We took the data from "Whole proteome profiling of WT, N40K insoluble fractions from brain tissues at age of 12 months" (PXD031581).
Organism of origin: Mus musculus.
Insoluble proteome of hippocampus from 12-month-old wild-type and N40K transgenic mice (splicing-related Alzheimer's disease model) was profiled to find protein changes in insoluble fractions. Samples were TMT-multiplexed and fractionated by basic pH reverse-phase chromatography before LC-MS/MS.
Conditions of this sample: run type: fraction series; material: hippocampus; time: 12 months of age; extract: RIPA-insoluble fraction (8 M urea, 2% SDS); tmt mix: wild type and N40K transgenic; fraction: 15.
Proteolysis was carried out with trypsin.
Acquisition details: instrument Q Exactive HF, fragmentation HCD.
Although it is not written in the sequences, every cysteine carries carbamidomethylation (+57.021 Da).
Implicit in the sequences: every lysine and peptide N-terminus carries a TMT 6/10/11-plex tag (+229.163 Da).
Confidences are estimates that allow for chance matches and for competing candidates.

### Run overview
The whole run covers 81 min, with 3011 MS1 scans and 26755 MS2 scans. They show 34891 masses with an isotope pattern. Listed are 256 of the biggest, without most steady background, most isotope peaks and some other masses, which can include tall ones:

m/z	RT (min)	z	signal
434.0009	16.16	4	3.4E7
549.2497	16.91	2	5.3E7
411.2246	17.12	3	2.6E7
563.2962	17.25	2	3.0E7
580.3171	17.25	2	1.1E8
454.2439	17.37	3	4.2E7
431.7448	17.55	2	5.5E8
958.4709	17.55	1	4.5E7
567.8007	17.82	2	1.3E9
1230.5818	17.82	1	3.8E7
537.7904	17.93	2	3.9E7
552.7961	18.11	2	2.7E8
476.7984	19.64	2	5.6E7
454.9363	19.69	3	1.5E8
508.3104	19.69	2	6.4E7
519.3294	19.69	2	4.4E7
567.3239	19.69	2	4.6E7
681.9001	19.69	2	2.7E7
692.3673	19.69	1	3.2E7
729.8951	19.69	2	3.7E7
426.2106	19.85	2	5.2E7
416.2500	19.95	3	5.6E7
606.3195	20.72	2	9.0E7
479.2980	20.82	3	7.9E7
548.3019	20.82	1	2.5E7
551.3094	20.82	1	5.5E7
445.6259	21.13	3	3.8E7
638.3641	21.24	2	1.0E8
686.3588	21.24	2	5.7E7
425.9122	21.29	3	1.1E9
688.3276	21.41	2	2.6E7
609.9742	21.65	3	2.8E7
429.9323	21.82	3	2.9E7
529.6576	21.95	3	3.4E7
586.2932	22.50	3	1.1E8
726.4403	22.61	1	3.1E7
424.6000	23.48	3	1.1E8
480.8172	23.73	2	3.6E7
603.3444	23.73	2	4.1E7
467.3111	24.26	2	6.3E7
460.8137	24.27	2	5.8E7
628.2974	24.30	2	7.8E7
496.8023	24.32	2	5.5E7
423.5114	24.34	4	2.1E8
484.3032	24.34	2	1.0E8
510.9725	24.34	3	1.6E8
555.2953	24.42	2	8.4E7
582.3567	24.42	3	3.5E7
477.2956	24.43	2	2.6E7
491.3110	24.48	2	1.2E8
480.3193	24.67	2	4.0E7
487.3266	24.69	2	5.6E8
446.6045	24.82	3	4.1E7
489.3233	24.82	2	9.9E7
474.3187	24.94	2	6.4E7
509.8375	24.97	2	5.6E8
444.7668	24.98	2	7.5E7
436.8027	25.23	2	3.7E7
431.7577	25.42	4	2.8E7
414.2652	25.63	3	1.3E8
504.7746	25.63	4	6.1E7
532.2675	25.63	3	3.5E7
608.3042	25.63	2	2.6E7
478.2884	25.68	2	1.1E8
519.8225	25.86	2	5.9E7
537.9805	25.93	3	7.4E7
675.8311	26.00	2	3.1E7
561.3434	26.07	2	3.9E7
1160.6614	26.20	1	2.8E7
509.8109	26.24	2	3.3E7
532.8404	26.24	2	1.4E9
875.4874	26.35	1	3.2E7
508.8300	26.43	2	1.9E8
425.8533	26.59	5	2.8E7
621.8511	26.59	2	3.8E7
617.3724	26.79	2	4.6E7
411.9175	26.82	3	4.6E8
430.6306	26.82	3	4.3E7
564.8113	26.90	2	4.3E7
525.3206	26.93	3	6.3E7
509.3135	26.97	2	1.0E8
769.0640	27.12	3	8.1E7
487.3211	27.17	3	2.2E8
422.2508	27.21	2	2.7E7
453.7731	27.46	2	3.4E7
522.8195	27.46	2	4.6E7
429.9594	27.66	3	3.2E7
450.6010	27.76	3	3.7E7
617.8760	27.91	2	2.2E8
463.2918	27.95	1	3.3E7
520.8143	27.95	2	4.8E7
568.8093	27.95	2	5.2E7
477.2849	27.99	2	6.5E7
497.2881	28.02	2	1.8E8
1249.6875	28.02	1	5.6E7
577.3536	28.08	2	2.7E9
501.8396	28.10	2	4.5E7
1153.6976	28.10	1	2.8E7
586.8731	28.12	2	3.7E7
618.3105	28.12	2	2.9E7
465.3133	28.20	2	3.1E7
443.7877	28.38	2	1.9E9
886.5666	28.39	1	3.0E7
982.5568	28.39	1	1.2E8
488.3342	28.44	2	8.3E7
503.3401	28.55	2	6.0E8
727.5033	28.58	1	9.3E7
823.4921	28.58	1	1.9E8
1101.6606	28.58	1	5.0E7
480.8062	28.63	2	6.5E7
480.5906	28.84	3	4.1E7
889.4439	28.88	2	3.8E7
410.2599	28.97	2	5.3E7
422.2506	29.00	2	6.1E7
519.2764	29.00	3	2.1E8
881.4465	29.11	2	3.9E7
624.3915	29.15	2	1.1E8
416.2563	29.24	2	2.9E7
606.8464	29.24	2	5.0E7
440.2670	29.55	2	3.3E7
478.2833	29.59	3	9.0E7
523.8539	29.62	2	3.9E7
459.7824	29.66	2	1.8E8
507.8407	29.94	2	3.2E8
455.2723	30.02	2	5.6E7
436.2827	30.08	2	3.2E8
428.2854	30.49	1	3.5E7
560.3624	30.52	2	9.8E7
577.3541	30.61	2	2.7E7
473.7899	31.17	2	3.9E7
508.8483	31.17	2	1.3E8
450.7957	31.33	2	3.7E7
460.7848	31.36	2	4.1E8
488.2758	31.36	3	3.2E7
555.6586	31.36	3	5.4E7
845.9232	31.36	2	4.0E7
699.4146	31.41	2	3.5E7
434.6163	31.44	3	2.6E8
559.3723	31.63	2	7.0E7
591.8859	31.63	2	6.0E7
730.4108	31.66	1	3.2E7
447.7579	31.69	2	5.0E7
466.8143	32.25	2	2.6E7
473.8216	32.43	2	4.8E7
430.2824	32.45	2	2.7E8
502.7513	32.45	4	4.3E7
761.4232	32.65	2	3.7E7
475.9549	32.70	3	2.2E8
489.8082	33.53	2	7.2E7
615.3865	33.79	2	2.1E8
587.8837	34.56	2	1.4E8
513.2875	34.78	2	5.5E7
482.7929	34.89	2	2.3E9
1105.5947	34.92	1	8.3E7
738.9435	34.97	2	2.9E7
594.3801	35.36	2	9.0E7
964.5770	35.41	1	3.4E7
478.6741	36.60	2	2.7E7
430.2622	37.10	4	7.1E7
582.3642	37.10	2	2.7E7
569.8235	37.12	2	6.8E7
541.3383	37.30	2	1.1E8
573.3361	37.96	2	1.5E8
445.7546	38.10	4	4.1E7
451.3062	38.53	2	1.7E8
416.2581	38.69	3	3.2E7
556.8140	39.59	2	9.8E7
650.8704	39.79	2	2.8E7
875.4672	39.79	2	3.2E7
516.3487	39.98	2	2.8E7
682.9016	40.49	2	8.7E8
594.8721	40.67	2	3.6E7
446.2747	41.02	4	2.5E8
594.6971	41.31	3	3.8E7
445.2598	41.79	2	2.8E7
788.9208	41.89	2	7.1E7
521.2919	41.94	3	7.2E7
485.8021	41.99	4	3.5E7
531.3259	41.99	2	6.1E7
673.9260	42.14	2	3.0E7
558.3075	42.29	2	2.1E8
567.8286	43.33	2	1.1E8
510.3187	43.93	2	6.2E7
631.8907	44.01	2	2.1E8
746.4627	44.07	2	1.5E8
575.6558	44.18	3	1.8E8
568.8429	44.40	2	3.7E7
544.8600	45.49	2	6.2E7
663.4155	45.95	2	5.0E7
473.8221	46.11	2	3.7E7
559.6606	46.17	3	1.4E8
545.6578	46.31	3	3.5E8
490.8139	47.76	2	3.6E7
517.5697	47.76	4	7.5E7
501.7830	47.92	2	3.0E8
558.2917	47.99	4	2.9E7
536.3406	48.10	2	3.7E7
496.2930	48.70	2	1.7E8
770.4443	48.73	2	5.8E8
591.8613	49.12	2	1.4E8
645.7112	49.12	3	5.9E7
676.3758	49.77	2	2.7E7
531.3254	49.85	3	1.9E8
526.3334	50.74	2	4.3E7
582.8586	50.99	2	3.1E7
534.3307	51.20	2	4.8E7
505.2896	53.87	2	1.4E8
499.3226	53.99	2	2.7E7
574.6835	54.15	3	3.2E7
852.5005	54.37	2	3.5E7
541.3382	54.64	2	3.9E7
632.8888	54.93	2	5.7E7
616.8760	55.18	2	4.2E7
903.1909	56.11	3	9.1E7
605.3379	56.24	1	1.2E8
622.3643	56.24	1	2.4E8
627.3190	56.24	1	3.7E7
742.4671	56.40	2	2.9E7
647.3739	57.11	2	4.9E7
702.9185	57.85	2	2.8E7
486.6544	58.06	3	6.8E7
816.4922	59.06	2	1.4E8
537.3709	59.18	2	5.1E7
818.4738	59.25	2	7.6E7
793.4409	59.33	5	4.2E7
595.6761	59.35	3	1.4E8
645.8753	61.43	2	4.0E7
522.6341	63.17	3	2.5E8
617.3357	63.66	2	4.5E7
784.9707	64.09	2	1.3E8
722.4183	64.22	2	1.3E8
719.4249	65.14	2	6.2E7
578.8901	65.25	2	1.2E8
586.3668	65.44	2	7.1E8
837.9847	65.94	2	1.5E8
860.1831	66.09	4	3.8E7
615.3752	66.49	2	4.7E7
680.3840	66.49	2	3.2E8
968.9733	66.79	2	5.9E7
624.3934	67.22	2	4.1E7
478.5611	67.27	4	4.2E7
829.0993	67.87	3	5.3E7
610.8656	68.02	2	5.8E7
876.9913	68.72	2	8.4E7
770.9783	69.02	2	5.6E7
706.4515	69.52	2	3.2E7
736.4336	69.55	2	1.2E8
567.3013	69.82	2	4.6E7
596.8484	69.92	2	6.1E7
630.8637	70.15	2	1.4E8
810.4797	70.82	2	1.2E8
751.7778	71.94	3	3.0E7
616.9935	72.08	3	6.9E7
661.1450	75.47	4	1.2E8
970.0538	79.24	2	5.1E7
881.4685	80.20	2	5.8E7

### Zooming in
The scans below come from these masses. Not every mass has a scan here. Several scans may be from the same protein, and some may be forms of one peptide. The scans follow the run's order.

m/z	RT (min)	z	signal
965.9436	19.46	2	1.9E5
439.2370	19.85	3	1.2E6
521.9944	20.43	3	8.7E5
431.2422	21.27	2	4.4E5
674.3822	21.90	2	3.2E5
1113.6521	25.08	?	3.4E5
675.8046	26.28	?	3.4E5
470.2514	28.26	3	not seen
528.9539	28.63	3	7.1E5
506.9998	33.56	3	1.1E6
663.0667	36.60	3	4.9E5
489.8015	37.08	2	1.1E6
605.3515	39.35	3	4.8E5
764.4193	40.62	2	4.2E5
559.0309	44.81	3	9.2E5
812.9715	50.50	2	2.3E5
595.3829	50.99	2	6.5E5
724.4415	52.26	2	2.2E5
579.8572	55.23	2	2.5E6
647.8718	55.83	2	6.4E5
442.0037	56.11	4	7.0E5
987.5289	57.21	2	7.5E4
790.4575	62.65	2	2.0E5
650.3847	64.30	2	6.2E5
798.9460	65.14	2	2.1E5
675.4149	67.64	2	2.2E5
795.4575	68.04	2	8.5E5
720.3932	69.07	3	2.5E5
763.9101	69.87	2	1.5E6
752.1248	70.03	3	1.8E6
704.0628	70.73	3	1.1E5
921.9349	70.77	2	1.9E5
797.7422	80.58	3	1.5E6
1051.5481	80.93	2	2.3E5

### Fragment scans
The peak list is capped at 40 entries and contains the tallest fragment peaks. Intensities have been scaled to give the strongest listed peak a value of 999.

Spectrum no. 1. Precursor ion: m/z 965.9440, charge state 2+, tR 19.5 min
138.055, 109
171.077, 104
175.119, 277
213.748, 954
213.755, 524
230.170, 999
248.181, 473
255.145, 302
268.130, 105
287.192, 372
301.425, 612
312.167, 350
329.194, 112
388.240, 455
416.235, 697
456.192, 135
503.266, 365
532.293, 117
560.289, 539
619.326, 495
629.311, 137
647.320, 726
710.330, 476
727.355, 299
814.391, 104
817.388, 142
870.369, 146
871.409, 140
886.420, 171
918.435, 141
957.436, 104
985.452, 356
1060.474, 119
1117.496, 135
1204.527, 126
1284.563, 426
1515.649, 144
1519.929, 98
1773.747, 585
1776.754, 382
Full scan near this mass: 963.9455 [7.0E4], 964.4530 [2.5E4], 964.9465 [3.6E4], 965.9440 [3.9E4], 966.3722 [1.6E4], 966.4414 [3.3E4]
Suggested sequence: GESGSP[Oxidation]GENGSP[Oxidation]GPMGPR
How sure: 65%
Peaks accounted for:
mz,ion
230.170,cleaved tag
647.320,b5
416.235,b2
560.289,b4
619.326,a5
710.330,y7-NH3
388.240,a2
1284.563,y13
287.192,b1
503.266,b3
985.452,y10
312.167,y3-NH3
255.145,y2-NH3
727.355,y7
175.119,y1
1515.649,y16
817.388,b7
871.409,y9
629.311,b5-H2O
1117.496,b10
456.192,internal P[Oxidation]GPMG
1204.527,b11
1060.474,b9
532.293,a4
329.194,y3
268.130,internal P[Oxidation]GP
814.391,y8
957.436,p-NH3^2+
171.077,internal P[Oxidation]G

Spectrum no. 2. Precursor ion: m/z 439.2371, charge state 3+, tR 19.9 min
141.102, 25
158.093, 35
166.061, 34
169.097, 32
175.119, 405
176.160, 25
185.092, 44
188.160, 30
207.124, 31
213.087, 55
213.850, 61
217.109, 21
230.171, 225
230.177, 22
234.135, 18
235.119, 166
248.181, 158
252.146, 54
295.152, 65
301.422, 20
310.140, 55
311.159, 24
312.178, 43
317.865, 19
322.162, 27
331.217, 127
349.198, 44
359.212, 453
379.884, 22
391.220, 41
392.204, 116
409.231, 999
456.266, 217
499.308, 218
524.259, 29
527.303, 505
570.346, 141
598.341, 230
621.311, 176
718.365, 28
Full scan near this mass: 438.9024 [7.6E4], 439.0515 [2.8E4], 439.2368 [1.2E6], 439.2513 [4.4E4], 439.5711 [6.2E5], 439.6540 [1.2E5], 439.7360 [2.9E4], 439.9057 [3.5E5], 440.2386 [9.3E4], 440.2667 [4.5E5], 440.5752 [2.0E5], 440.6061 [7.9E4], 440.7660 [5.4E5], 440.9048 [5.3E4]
Suggested sequence: EPAAPPDPHR
How sure: 99%
Peaks accounted for:
mz,ion
409.231,y3
527.303,b3
359.212,b1
175.119,y1
598.341,b4
230.171,cleaved tag
499.308,a3
456.266,b2
621.311,y5
235.119,internal PH
570.346,a4
331.217,a1
392.204,y3-NH3
295.152,y2-NH3
213.087,internal PD
310.140,internal PPD
185.092,internal PD-CO
312.178,y2
391.220,y3-H2O
158.093,y1-NH3
169.097,internal PA
207.124,internal PH-CO
524.259,y4
718.365,y6
141.102,internal PA-CO
311.159,y5^2+

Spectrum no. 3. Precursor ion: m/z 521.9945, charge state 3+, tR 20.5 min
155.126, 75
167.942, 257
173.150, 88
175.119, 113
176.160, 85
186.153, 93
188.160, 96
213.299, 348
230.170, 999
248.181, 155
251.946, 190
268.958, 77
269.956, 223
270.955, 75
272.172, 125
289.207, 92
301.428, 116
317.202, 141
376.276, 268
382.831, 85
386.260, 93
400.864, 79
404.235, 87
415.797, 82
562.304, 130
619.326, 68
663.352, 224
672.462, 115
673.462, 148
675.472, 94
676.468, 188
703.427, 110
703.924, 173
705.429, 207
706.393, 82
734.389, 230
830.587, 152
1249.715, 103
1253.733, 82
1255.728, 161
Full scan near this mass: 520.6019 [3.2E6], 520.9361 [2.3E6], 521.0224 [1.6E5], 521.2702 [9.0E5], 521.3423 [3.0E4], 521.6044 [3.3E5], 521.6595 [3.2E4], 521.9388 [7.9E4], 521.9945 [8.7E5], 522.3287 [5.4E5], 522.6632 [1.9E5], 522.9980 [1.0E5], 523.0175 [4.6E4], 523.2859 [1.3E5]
Suggested sequence: SSGTTAPKK
How sure: 98%
Peaks accounted for:
mz,ion
230.170,cleaved tag
376.276,y1
734.389,b6
663.352,b5
830.587,y3
317.202,b1
562.304,b4
289.207,a1
404.235,b2
415.797,y3^2+
706.393,a6

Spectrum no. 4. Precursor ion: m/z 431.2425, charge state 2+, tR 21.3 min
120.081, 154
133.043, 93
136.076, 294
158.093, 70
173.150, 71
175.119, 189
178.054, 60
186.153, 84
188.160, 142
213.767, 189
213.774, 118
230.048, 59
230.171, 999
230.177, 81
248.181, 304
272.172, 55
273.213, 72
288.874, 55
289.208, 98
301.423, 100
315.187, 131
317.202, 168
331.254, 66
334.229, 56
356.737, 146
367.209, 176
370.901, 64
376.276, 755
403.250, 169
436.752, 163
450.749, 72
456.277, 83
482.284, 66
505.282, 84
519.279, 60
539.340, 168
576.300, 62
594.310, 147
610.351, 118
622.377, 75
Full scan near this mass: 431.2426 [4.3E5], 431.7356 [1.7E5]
Suggested sequence: unidentified

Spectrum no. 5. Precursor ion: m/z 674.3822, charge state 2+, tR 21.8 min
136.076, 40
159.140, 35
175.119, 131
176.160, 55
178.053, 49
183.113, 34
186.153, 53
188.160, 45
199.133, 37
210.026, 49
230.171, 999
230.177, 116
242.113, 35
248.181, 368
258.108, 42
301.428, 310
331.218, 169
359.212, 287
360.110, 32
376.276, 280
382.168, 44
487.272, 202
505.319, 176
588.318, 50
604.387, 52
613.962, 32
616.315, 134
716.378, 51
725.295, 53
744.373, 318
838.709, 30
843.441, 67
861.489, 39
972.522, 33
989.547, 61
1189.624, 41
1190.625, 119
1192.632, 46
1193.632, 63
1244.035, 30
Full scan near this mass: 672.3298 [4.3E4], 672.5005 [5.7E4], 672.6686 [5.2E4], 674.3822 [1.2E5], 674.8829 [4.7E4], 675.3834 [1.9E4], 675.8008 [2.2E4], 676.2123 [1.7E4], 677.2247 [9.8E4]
Suggested sequence: EQEQVEK
How sure: 99%
Peaks accounted for:
mz,ion
230.171,cleaved tag
744.373,b4
359.212,b1
376.276,y1
487.272,b2
505.319,y2
331.218,a1
616.315,b3
843.441,b5
989.547,y6
604.387,y3
716.378,a4
588.318,a3
861.489,y5
972.522,y6-NH3

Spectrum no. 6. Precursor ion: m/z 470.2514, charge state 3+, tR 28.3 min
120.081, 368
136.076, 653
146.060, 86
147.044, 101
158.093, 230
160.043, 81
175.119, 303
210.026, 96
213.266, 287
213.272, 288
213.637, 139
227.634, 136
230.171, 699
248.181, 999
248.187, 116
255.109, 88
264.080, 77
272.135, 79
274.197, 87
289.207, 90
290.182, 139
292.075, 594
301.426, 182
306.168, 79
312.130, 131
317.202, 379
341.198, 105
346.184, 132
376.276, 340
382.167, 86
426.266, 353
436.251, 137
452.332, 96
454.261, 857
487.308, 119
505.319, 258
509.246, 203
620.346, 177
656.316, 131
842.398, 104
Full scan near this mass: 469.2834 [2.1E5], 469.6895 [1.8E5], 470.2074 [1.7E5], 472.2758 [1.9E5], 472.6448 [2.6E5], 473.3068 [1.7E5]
Suggested sequence: SHLNAFYGNR via the M+1 peak
How sure: 99%
Peaks accounted for:
mz,ion
454.261,b2
230.171,cleaved tag
136.076,imm. Y
317.202,b1
120.081,imm. F
426.266,a2
175.119,y1
158.093,y1-NH3
509.246,y4
436.251,b2-H2O
227.634,b2^2+
346.184,y3
656.316,y5
341.198,b4^2+
289.207,a1
272.135,y2-NH3

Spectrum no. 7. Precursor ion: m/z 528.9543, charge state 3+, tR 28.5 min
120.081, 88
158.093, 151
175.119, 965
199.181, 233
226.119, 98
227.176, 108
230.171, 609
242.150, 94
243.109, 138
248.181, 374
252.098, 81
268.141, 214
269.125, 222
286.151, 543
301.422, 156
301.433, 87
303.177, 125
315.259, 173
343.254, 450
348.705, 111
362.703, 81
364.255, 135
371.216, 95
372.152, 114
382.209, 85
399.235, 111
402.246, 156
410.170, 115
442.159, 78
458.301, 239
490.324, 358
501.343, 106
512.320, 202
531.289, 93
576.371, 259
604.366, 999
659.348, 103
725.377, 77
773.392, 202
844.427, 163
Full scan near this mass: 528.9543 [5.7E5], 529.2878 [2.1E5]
Suggested sequence: LFNHANQEVQR
How sure: 99%
Peaks accounted for:
mz,ion
604.366,b3
175.119,y1
230.171,cleaved tag
286.151,y2-NH3
343.254,b1
490.324,b2
576.371,a3
773.392,y6
315.259,a1
844.427,y7
402.246,y3
158.093,y1-NH3
243.109,internal NQ
303.177,y2
372.152,internal NQE
659.348,y5
371.216,b4^2+
531.289,y4
120.081,imm. F
362.703,b4-NH3^2+

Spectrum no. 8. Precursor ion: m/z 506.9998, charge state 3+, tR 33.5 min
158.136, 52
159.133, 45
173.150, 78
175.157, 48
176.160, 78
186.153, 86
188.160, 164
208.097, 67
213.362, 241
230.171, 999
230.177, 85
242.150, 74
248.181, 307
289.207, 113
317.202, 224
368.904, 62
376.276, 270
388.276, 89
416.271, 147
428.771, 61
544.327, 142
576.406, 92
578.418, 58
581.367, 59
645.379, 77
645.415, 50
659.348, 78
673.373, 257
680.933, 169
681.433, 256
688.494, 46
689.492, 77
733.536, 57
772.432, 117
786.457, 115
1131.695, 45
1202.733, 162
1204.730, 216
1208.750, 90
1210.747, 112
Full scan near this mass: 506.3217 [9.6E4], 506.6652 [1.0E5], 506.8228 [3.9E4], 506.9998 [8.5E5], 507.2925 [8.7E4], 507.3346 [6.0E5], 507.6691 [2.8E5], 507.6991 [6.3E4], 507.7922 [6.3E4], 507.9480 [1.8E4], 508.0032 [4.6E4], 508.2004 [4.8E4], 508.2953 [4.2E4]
Suggested sequence: SVQEIKK
How sure: 98%
Peaks accounted for:
mz,ion
230.171,cleaved tag
376.276,y1
673.373,b4
317.202,b1
416.271,b2
544.327,b3
786.457,b5
289.207,a1
388.276,a2
645.379,a4
733.536,y2

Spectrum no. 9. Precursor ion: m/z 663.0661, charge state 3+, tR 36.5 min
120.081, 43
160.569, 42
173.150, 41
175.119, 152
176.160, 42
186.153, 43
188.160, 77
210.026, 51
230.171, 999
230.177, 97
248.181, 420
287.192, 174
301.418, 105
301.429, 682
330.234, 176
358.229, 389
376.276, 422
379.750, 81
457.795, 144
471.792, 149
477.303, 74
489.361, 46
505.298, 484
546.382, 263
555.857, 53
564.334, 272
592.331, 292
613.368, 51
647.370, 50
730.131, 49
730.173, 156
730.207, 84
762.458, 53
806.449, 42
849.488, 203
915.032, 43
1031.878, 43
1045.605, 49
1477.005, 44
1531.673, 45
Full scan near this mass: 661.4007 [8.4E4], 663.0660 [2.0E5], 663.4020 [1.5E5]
Suggested sequence: NKGPSPVSSEGIK
How sure: 99%
Peaks accounted for:
mz,ion
230.171,cleaved tag
376.276,y1
546.382,y3
849.488,y6
471.792,b5^2+
379.750,b3^2+
762.458,y5
613.368,b8^2+
1045.605,y8
489.361,y2

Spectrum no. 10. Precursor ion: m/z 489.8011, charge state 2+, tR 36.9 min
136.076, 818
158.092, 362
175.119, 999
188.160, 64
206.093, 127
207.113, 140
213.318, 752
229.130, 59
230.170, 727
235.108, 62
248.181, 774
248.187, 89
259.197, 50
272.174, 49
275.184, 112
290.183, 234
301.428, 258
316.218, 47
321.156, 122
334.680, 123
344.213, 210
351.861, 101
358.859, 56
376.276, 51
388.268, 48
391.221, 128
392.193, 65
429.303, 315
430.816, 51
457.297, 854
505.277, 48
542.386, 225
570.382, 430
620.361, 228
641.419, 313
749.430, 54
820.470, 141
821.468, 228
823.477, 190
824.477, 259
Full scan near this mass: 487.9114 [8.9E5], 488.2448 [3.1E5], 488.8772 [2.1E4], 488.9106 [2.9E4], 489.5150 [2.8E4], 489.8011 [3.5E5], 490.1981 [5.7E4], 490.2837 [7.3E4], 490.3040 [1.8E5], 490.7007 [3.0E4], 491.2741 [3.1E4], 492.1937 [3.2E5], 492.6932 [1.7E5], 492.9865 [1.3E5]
Suggested sequence: GGLIAYR
How sure: 95%
Peaks accounted for:
mz,ion
175.119,y1
457.297,b3
136.076,imm. Y
230.170,cleaved tag
570.382,b4
158.092,y1-NH3
429.303,a3
641.419,b5
542.386,a4
344.213,b2
207.113,internal AY-CO
321.156,y2-NH3
392.193,y3-NH3
235.108,internal AY
259.197,a1
505.277,y4-NH3
316.218,a2

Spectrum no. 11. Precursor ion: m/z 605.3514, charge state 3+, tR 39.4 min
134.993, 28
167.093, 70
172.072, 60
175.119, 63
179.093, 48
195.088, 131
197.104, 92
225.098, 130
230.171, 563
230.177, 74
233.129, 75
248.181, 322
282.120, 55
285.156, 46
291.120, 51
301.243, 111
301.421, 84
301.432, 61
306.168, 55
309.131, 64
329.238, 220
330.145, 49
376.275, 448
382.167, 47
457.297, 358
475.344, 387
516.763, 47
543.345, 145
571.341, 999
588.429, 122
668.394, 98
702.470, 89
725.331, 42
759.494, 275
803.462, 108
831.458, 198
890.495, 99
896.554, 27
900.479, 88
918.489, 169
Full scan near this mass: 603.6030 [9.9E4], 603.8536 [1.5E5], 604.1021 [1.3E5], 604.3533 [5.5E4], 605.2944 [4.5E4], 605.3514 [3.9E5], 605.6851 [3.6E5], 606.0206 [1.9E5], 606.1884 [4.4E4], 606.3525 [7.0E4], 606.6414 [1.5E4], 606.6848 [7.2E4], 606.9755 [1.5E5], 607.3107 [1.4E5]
Suggested sequence: VQNPYSHGNIVK
How sure: 99%
Peaks accounted for:
mz,ion
571.341,b3
230.171,cleaved tag
376.275,y1
475.344,y2
457.297,b2
759.494,y5
329.238,b1
831.458,b5
918.489,b6
543.345,a3
195.088,internal HG
225.098,internal SH
588.429,y3
301.243,a1
803.462,a5
890.495,a6
668.394,b4
197.104,internal SH-CO
702.470,y4
900.479,b6-H2O
167.093,internal HG-CO
309.131,internal HGN
172.072,internal GN
282.120,internal SHG
285.156,internal GNI
896.554,y6

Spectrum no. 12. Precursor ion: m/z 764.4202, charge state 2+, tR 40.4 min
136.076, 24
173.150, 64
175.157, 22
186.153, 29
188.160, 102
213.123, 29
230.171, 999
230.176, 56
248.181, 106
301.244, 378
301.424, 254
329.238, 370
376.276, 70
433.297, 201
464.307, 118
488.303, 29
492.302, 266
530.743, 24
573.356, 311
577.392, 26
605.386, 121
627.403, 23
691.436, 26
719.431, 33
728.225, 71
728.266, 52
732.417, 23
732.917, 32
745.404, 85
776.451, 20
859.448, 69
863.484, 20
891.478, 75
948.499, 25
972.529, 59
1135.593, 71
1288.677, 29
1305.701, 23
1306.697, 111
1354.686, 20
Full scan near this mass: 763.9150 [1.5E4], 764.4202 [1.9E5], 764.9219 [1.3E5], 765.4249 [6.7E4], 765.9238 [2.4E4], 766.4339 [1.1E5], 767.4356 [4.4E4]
Suggested sequence: VYLNGDGM[Oxidation]GK
How sure: 99%
Peaks accounted for:
mz,ion
230.171,cleaved tag
301.244,a1
329.238,b1
573.356,y4-CH4SO
492.302,b2
433.297,y2
605.386,b3
464.307,a2
745.404,y6-CH4SO
891.478,b6
1135.593,y9-CH4SO
376.276,y1
859.448,y7-CH4SO
972.529,y8-CH4SO
719.431,b4
732.917,p-CH4SO^2+ 13C
691.436,a4
577.392,a3
948.499,b7
136.076,imm. Y
732.417,p-CH4SO^2+
863.484,a6
776.451,b5

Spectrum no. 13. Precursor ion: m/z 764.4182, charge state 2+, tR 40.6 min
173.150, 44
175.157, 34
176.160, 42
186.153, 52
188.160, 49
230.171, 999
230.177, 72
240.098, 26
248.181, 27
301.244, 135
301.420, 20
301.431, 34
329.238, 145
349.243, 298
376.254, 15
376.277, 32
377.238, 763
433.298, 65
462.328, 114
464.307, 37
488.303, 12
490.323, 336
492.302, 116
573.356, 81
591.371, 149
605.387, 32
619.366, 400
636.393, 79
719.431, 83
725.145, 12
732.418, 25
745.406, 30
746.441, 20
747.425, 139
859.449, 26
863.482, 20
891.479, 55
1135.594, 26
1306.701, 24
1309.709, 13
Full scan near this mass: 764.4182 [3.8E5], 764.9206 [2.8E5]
Same precursor as scan 12 and at about the same time. Recurring here: scan 12's b1, b2, b3, b4, b6, y1 and y2.
Suggested sequence: VYLNGDGM[Oxidation]GK
How sure: 90%
Peaks accounted for:
mz,ion
230.171,cleaved tag
329.238,b1
301.244,a1
492.302,b2
719.431,b4
573.356,y4-CH4SO
433.298,y2
891.479,b6
464.307,a2
376.277,y1
605.387,b3
745.406,y6-CH4SO
1135.594,y9-CH4SO
859.449,y7-CH4SO
732.418,p-CH4SO^2+
863.482,a6

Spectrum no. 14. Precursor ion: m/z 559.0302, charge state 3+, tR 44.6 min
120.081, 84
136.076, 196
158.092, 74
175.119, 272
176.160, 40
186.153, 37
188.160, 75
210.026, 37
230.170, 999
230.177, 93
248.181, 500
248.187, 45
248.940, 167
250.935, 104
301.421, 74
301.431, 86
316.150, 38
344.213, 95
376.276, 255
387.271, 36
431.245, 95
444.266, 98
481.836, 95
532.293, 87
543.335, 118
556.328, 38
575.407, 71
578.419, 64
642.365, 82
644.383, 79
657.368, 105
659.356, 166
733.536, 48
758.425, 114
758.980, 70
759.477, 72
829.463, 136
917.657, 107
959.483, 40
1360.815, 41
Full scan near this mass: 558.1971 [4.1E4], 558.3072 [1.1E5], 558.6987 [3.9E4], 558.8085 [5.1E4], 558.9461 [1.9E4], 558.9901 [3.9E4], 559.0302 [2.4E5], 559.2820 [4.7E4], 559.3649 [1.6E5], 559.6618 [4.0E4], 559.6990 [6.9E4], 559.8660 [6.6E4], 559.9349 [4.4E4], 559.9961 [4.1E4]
Suggested sequence: NSEVVAIKK
How sure: 99%
Peaks accounted for:
mz,ion
230.170,cleaved tag
376.276,y1
659.356,b4
829.463,b6
758.425,b5
917.657,y4
431.245,b2
344.213,b1
532.293,a3
733.536,y2
316.150,internal SEV

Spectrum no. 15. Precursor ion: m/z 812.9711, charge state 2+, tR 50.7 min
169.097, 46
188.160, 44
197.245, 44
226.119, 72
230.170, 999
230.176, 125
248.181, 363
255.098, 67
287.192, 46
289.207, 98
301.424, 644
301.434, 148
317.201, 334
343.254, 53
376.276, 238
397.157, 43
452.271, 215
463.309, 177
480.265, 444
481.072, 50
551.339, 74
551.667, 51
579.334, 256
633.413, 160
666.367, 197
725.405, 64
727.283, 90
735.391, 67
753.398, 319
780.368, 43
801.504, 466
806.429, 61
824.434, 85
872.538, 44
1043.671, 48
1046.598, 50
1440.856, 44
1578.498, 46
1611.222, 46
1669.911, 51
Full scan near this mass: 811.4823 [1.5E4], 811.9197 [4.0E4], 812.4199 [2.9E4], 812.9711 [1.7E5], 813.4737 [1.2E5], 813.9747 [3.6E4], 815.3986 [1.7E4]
Suggested sequence: SYVSSAPAGLSK
How sure: 99%
Peaks accounted for:
mz,ion
230.170,cleaved tag
801.504,y6
480.265,b2
317.201,b1
753.398,b5
579.334,b3
376.276,y1
452.271,a2
666.367,b4
463.309,y2
633.413,y4
289.207,a1
824.434,b6
551.339,a3
226.119,internal PAG
735.391,b5-H2O
725.405,a5
806.429,b6-H2O
1046.598,y9
169.097,internal AP
872.538,y7

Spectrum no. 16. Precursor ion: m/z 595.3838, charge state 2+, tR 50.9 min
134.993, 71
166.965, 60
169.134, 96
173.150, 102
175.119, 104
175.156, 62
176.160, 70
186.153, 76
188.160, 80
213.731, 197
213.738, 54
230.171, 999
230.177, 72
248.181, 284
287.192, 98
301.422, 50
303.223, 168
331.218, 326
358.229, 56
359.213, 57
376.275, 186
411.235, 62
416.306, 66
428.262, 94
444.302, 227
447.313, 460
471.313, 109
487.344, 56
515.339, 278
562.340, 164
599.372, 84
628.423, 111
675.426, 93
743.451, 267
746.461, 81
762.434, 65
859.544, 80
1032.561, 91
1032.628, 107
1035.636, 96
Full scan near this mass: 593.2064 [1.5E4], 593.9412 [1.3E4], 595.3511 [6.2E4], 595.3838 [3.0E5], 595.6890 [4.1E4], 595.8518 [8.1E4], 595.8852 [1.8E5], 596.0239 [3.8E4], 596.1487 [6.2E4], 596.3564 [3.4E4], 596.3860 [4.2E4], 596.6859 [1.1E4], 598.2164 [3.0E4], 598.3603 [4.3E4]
Suggested sequence: TLALDAK
How sure: 99%
Peaks accounted for:
mz,ion
230.171,cleaved tag
447.313,y2
331.218,b1
515.339,b3
743.451,b5
444.302,b2
376.275,y1
303.223,a1
562.340,y3
628.423,b4
675.426,y4
746.461,y5
859.544,y6
416.306,a2
487.344,a3

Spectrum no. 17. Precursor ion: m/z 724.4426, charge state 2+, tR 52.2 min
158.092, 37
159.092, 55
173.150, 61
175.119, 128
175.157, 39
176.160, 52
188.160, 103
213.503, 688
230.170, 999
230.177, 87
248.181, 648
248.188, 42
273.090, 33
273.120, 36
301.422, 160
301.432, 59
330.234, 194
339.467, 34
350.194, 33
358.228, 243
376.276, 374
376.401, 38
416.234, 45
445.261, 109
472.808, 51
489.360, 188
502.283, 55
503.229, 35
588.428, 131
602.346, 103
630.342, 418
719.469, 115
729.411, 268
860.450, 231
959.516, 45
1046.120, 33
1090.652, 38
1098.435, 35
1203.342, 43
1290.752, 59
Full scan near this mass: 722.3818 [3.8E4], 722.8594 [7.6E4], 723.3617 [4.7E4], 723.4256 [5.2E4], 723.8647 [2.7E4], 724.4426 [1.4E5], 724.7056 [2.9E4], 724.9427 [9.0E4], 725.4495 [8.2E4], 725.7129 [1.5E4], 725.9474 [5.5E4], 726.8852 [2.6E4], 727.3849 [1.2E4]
Suggested sequence: QSGQVMVLK
How sure: 99%
Peaks accounted for:
mz,ion
230.170,cleaved tag
630.342,b4
376.276,y1
729.411,b5
358.228,b1
860.450,b6
330.234,a1
489.360,y2
588.428,y3
719.469,y4
445.261,b2
602.346,a4
502.283,b3
959.516,b7
1090.652,y8
273.120,internal SGQ

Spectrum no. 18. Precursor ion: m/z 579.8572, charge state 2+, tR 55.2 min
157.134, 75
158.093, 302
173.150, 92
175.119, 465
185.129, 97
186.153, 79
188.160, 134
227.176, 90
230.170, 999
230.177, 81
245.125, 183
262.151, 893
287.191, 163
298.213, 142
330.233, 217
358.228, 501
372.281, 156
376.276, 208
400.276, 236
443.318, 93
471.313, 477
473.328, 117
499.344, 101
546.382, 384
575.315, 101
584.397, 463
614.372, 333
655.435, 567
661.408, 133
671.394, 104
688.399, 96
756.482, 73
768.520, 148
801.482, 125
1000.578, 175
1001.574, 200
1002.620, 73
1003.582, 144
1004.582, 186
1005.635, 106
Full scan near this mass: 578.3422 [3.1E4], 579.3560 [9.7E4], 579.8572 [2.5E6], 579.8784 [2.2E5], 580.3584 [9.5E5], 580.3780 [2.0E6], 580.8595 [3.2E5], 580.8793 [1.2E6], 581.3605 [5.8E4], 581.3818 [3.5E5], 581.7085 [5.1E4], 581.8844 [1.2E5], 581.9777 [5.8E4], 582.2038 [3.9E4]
Suggested sequence: QLLALESR
How sure: 99%
Peaks accounted for:
mz,ion
230.170,cleaved tag
262.151,y2
655.435,b4
358.228,b1
471.313,b2
175.119,y1
584.397,b3
158.093,y1-NH3
330.233,a1
245.125,y2-NH3
768.520,b5
298.213,internal LLA
801.482,y7
575.315,y5
185.129,internal LA
688.399,y6
443.318,a2
227.176,internal LL
157.134,internal LA-CO

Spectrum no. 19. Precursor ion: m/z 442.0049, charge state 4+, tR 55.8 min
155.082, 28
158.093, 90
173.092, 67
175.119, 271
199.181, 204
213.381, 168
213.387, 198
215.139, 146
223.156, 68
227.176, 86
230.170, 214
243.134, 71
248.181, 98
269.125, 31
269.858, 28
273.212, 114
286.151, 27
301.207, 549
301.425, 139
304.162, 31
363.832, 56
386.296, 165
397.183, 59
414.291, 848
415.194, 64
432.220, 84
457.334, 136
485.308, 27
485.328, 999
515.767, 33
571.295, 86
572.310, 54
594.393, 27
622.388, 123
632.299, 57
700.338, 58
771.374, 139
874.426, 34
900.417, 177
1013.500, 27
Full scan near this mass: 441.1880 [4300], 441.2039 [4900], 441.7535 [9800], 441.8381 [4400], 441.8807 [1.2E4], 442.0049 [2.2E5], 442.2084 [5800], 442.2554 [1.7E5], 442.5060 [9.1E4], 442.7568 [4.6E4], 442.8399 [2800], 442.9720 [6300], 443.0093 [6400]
Suggested sequence: ALAHLLEAERQER
How sure: 99%
Peaks accounted for:
mz,ion
485.328,b3
414.291,b2
301.207,b1
175.119,y1
230.170,cleaved tag
199.181,internal LL-CO
900.417,y7-NH3
386.296,a2
215.139,internal LE-CO
771.374,y6-NH3
457.334,a3
622.388,b4
273.212,a1
158.093,y1-NH3
571.295,y4-NH3
227.176,internal LL
432.220,y3
243.134,internal LE
415.194,y3-NH3
700.338,y5-NH3
572.310,y9^2+
515.767,y8^2+
304.162,y2
594.393,a4
1013.500,y8-NH3
286.151,y2-H2O

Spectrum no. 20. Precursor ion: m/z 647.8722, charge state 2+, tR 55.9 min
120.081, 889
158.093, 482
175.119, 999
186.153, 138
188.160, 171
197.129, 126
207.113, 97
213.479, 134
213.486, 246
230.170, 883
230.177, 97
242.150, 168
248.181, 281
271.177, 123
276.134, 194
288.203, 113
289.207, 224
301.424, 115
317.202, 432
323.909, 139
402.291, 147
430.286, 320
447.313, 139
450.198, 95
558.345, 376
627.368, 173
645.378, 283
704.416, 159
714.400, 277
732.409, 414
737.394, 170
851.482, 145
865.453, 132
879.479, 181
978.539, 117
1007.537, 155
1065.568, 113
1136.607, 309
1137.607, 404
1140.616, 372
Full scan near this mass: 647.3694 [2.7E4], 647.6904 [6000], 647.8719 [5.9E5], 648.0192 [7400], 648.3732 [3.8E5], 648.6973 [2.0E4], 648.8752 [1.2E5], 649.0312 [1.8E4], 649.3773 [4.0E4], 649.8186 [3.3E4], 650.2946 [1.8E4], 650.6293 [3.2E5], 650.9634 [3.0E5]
Suggested sequence: SLQSSFQLR
How sure: 99%
Peaks accounted for:
mz,ion
175.119,y1
120.081,imm. F
230.170,cleaved tag
158.093,y1-NH3
317.202,b1
732.409,b5
558.345,b3
430.286,b2
645.378,b4
714.400,b5-H2O
289.207,a1
276.134,internal FQ
879.479,b6
627.368,b4-H2O
737.394,y6
242.150,internal LQ
704.416,a5
1007.537,b7
402.291,a2
851.482,a6
865.453,y7
271.177,y2-NH3
978.539,y8
288.203,y2
450.198,internal QSSF

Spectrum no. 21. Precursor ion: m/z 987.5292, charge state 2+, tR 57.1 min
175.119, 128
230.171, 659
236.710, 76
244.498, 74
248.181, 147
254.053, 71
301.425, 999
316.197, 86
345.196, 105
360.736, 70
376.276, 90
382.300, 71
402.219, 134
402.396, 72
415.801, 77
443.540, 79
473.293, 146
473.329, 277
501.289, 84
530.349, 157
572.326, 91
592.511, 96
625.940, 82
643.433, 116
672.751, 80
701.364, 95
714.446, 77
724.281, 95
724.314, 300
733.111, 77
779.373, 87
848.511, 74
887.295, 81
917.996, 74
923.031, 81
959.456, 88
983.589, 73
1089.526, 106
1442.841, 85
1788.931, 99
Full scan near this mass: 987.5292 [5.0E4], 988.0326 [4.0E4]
Suggested sequence: DGVAEEEGTVDLGPK
How sure: 99%
Peaks accounted for:
mz,ion
230.171,cleaved tag
473.329,y2
530.349,y3
473.293,a3
402.219,b2
643.433,y4
345.196,b1
701.364,b5
572.326,b4
376.276,y1
959.456,b7
501.289,b3

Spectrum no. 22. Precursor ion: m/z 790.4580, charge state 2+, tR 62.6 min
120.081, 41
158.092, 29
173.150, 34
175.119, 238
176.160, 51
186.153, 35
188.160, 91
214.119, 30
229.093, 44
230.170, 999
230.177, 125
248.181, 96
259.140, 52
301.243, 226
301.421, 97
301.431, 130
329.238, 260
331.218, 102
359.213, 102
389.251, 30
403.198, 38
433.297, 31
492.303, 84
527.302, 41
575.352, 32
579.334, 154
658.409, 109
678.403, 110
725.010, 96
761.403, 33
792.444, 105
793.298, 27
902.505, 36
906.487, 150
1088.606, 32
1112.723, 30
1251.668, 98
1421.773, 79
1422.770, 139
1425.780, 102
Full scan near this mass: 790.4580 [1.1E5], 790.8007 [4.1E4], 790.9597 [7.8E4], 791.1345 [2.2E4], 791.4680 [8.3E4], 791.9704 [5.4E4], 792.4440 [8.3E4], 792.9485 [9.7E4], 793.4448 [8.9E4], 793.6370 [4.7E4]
Suggested sequence: VYSVNNVSVITR
How sure: 99%
Peaks accounted for:
mz,ion
230.170,cleaved tag
329.238,b1
175.119,y1
301.243,a1
579.334,b3
906.487,b6
678.403,b4
792.444,b5
1251.668,y11
492.303,b2
259.140,y2-NH3
902.505,y8
575.352,y5
1088.606,y10
389.251,y3
158.092,y1-NH3

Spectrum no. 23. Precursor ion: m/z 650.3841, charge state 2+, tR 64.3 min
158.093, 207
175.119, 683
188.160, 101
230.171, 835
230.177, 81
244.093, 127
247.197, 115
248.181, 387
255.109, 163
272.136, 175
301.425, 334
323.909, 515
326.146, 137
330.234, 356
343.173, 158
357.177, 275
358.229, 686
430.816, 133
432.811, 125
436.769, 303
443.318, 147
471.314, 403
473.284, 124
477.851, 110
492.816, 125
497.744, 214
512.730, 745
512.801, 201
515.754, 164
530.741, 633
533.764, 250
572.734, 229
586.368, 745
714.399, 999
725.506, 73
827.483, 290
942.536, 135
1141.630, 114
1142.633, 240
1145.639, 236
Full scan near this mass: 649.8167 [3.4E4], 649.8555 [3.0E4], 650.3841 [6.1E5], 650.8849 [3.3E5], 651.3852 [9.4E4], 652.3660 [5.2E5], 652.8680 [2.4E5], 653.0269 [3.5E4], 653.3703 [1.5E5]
Suggested sequence: QIQDLLANR
How sure: 99%
Peaks accounted for:
mz,ion
714.399,b4
230.171,cleaved tag
586.368,y5
358.229,b1
175.119,y1
471.314,b2
330.234,a1
827.483,b5
357.177,internal IQD
158.093,y1-NH3
272.136,y2-NH3
343.173,y3-NH3
443.318,a2
942.536,y8
244.093,internal QD
473.284,y4

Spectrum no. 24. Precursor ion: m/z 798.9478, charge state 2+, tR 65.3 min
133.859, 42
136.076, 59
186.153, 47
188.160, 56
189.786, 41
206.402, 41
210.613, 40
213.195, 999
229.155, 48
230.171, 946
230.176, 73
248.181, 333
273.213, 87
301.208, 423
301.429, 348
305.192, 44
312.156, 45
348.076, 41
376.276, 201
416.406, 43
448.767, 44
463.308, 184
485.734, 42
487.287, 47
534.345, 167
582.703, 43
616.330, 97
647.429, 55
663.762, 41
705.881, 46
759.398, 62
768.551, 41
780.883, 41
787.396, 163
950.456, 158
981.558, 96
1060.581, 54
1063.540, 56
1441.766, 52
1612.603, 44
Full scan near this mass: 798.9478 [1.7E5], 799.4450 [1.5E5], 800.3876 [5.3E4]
Suggested sequence: AWEGNYLASK
How sure: 99%
Peaks accounted for:
mz,ion
230.171,cleaved tag
301.208,b1
376.276,y1
463.308,y2
534.345,y3
787.396,b5
950.456,b6
616.330,b3
981.558,y7
273.213,a1
759.398,a5
136.076,imm. Y
1063.540,b7
647.429,y4
487.287,b2

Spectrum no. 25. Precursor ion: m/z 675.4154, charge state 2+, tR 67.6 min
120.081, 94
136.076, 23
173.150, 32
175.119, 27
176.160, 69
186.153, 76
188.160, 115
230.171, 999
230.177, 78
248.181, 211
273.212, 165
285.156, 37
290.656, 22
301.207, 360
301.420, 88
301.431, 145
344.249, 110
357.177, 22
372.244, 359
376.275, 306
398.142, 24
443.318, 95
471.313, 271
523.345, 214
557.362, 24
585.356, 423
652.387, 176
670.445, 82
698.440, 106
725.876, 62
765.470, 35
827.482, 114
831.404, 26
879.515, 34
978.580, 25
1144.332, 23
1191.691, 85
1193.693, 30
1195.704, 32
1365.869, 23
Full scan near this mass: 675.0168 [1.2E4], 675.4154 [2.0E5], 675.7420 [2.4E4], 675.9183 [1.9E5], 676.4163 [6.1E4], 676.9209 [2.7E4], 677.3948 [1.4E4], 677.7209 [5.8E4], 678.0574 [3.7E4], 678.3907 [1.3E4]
Suggested sequence: AAVNIEFK
How sure: 99%
Peaks accounted for:
mz,ion
230.171,cleaved tag
585.356,b4
301.207,b1
372.244,b2
376.275,y1
471.313,b3
523.345,y2
652.387,y3
273.212,a1
827.482,b6
344.249,a2
698.440,b5
443.318,a3
120.081,imm. F
670.445,a5
285.156,internal AVN
765.470,y4
879.515,y5
978.580,y6
557.362,a4
357.177,internal NIE

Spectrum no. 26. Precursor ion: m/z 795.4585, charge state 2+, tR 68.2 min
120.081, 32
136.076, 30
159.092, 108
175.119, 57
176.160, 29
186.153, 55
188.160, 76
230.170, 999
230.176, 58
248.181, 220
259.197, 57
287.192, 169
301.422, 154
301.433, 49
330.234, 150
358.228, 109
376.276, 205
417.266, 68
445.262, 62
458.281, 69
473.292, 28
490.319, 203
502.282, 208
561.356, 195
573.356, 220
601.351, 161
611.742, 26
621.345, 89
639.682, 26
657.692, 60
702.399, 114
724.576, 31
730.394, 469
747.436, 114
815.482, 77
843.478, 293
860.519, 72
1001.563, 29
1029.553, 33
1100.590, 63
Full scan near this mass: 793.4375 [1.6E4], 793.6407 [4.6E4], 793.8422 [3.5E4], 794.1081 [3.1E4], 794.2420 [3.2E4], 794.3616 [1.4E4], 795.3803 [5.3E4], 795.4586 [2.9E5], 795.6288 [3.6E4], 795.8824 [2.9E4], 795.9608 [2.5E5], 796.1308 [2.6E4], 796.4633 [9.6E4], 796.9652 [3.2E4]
Suggested sequence: GASGVELWANK
How sure: 99%
Peaks accounted for:
mz,ion
230.170,cleaved tag
730.394,b6
843.478,b7
573.356,a5
502.282,b4
376.276,y1
490.319,y2
561.356,y3
287.192,b1
601.351,b5
330.234,a2
747.436,y4
702.399,a6
358.228,b2
159.092,imm. W
815.482,a7
860.519,y5
417.266,a3
1100.590,b9
445.262,b3
259.197,a1
1029.553,b8
1001.563,a8
473.292,y2-NH3

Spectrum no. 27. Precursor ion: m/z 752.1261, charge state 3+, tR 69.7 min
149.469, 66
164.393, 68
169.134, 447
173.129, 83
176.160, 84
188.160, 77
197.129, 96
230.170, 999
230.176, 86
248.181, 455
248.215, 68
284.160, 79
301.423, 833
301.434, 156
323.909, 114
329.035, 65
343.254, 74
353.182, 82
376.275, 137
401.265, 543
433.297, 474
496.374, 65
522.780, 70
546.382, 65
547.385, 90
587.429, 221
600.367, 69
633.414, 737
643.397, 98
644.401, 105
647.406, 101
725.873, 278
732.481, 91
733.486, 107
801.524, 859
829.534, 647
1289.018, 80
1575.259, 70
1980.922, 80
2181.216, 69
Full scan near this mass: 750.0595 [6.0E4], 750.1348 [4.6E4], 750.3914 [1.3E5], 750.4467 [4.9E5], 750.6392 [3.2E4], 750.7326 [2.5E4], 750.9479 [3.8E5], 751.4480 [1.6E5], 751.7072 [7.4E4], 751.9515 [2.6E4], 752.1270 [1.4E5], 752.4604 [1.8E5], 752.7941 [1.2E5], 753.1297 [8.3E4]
Suggested sequence: KVDPPTTVEPVSLGK
How sure: 99%
Peaks accounted for:
mz,ion
230.170,cleaved tag
801.524,b3
633.414,y4
829.534,y6
401.265,b3^2+
433.297,y2
169.134,internal PV-CO
587.429,b1
376.275,y1
197.129,internal PV
732.481,y5
284.160,internal PVS
546.382,y3

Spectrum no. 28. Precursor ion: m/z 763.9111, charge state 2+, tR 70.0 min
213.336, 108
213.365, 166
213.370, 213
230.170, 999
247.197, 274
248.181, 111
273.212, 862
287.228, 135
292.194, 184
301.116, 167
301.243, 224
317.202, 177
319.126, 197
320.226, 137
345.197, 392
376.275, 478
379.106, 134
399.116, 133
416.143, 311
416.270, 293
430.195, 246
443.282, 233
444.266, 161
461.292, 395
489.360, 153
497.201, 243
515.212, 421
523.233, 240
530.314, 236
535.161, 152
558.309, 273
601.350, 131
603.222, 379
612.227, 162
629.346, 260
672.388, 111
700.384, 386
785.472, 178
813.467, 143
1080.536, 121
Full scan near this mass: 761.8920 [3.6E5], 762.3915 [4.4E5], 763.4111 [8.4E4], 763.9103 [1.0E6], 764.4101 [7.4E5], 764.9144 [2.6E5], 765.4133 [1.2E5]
Suggested sequence: unknown

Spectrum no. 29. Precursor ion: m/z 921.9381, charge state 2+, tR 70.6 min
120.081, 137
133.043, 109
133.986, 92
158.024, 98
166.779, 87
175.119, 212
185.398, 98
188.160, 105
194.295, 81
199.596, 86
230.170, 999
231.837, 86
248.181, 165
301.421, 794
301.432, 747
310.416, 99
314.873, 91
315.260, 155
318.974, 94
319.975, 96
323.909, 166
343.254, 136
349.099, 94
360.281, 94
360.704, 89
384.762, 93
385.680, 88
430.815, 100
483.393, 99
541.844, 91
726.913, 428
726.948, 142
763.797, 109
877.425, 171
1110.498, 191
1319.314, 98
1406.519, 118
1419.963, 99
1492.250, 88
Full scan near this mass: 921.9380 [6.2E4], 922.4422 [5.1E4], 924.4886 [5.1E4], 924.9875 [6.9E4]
Suggested sequence: no confident match

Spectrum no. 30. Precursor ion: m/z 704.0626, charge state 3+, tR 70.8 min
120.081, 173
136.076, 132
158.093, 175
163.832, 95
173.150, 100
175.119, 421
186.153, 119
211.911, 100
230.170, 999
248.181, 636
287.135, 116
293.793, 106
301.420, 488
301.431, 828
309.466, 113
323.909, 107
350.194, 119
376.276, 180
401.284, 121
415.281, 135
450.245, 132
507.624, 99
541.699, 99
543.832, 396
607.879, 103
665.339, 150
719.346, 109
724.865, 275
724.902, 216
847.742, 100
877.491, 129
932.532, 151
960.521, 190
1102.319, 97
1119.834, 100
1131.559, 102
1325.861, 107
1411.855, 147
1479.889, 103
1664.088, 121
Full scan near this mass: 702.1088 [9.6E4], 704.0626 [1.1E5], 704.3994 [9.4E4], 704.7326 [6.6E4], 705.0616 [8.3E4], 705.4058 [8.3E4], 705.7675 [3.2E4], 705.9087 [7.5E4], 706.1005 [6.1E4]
Suggested sequence: KLEQEM[Oxidation]VLSQAFGR
How sure: 90%
Peaks accounted for:
mz,ion
230.170,cleaved tag
175.119,y1
543.832,b5^2+
158.093,y1-NH3
120.081,imm. F
665.339,y6
415.281,b3^2+
450.245,y4
877.491,y8
287.135,internal SQA

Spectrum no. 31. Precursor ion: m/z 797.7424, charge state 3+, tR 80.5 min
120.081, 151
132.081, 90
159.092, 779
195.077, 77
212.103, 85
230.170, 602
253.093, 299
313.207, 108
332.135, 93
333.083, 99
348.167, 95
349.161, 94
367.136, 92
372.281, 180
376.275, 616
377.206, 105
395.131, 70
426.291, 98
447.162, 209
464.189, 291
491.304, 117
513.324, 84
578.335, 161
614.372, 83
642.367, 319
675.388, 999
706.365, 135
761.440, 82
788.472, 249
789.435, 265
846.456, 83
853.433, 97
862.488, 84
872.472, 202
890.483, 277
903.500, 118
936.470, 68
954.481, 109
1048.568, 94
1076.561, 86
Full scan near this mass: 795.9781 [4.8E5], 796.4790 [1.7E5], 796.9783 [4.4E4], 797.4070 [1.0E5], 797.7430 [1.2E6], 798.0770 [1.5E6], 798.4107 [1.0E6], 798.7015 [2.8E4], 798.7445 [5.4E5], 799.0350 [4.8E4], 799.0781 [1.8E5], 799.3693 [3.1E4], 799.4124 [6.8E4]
Suggested sequence: M[Oxidation]ISEFTWPNHDLPSDK
How sure: 99%
Peaks accounted for:
mz,ion
675.388,y4
159.092,imm. W
376.275,y1
230.170,cleaved tag
642.367,b4-CH4SO
253.093,internal HD
464.189,internal PNHD
890.483,b6-CH4SO
789.435,b5-CH4SO
788.472,y5
578.335,y3
120.081,imm. F
706.365,b4
903.500,y6
491.304,y2
954.481,b6
377.206,b1
426.291,b2-CH4SO
853.433,b5
349.161,internal PNH
367.136,internal NHD
1076.561,b7-CH4SO
212.103,internal PN
513.324,b3-CH4SO
936.470,b6-H2O

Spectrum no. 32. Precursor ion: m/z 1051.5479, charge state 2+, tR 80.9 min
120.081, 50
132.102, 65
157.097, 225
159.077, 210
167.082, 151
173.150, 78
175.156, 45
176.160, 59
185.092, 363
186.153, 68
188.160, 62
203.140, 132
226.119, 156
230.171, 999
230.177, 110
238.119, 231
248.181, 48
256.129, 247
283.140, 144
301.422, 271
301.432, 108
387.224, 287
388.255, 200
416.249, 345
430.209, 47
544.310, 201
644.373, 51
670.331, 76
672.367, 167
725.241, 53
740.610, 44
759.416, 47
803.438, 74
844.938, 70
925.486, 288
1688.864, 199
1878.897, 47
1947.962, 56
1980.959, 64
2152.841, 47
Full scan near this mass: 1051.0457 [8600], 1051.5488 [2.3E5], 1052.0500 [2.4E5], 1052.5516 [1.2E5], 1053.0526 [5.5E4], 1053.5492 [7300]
Suggested sequence: unidentified

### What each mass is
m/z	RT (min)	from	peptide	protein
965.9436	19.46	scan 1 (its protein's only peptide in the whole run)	GESGSP[Oxidation]GENGSP[Oxidation]GPMGPR (uncertain)	Col2a1, if the peptide is right (rests on one peptide)
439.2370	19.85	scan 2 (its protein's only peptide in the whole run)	EPAAPPDPHR	Amer3 (rests on one peptide)
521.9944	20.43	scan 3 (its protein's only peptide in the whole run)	SSGTTAPKK	Ndufv1 (rests on one peptide)
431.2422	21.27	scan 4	unknown	-
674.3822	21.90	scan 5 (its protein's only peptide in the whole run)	EQEQVEK	Spa17 (rests on one peptide)
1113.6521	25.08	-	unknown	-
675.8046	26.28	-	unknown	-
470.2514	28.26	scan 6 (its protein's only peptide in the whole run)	SHLNAFYGNR via the M+1 peak	Ccser2 (rests on one peptide)
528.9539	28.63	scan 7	LFNHANQEVQR	Pkp3
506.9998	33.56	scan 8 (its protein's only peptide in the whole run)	SVQEIKK	Arl15 (rests on one peptide)
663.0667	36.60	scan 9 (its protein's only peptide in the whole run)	NKGPSPVSSEGIK	Slc12a5 (rests on one peptide)
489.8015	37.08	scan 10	GGLIAYR	Inpp1
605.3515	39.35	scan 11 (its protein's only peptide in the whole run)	VQNPYSHGNIVK	Zdhhc9 (rests on one peptide)
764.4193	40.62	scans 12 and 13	VYLNGDGM[Oxidation]GK	Traf3
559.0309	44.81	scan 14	NSEVVAIKK	Taok2
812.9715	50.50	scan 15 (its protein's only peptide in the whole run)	SYVSSAPAGLSK	Gramd4 (rests on one peptide)
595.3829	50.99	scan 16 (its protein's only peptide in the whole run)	TLALDAK	Ncoa7 (rests on one peptide)
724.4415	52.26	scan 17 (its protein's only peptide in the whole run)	QSGQVMVLK	Tesk1 (rests on one peptide)
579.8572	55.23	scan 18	QLLALESR	Taok2
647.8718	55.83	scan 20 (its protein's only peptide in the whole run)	SLQSSFQLR	Slmap (rests on one peptide)
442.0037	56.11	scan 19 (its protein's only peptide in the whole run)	ALAHLLEAERQER	Pcsk1n (rests on one peptide)
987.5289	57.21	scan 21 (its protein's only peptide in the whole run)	DGVAEEEGTVDLGPK	Ppfia4 (rests on one peptide)
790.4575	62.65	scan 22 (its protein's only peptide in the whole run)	VYSVNNVSVITR	Ankrd13a (rests on one peptide)
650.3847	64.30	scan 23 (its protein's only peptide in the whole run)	QIQDLLANR	Tgfbrap1 (rests on one peptide)
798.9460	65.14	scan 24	AWEGNYLASK	Myo1d
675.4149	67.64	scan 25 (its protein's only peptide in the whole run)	AAVNIEFK	Abcg1 (rests on one peptide)
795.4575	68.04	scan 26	GASGVELWANK	Inpp1
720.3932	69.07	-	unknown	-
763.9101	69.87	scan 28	unknown	-
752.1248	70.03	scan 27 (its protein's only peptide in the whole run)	KVDPPTTVEPVSLGK	Gprin1 (rests on one peptide)
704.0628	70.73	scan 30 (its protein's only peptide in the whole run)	KLEQEM[Oxidation]VLSQAFGR	Dagla (rests on one peptide)
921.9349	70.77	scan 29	unknown	-
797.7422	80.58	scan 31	M[Oxidation]ISEFTWPNHDLPSDK	Myo1d
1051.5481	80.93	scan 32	unknown	-

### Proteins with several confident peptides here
- Scans 10 and 26: 2 peptides of Inositol polyphosphate 1-phosphatase (Inpp1, P49442). These scans cover residues 356-373 of its 396 residues.
- Scans 14 and 18: 2 peptides of Serine/threonine-protein kinase TAO2 (Taok2, Q6ZQ29). These scans cover residues 50-58 and 512-519 of its 1240 residues.
- Scans 24 and 31: 2 peptides of Unconventional myosin-Id (Myo1d, Q5SYD0). These scans cover residues 641-656 and 822-831 of its 1006 residues.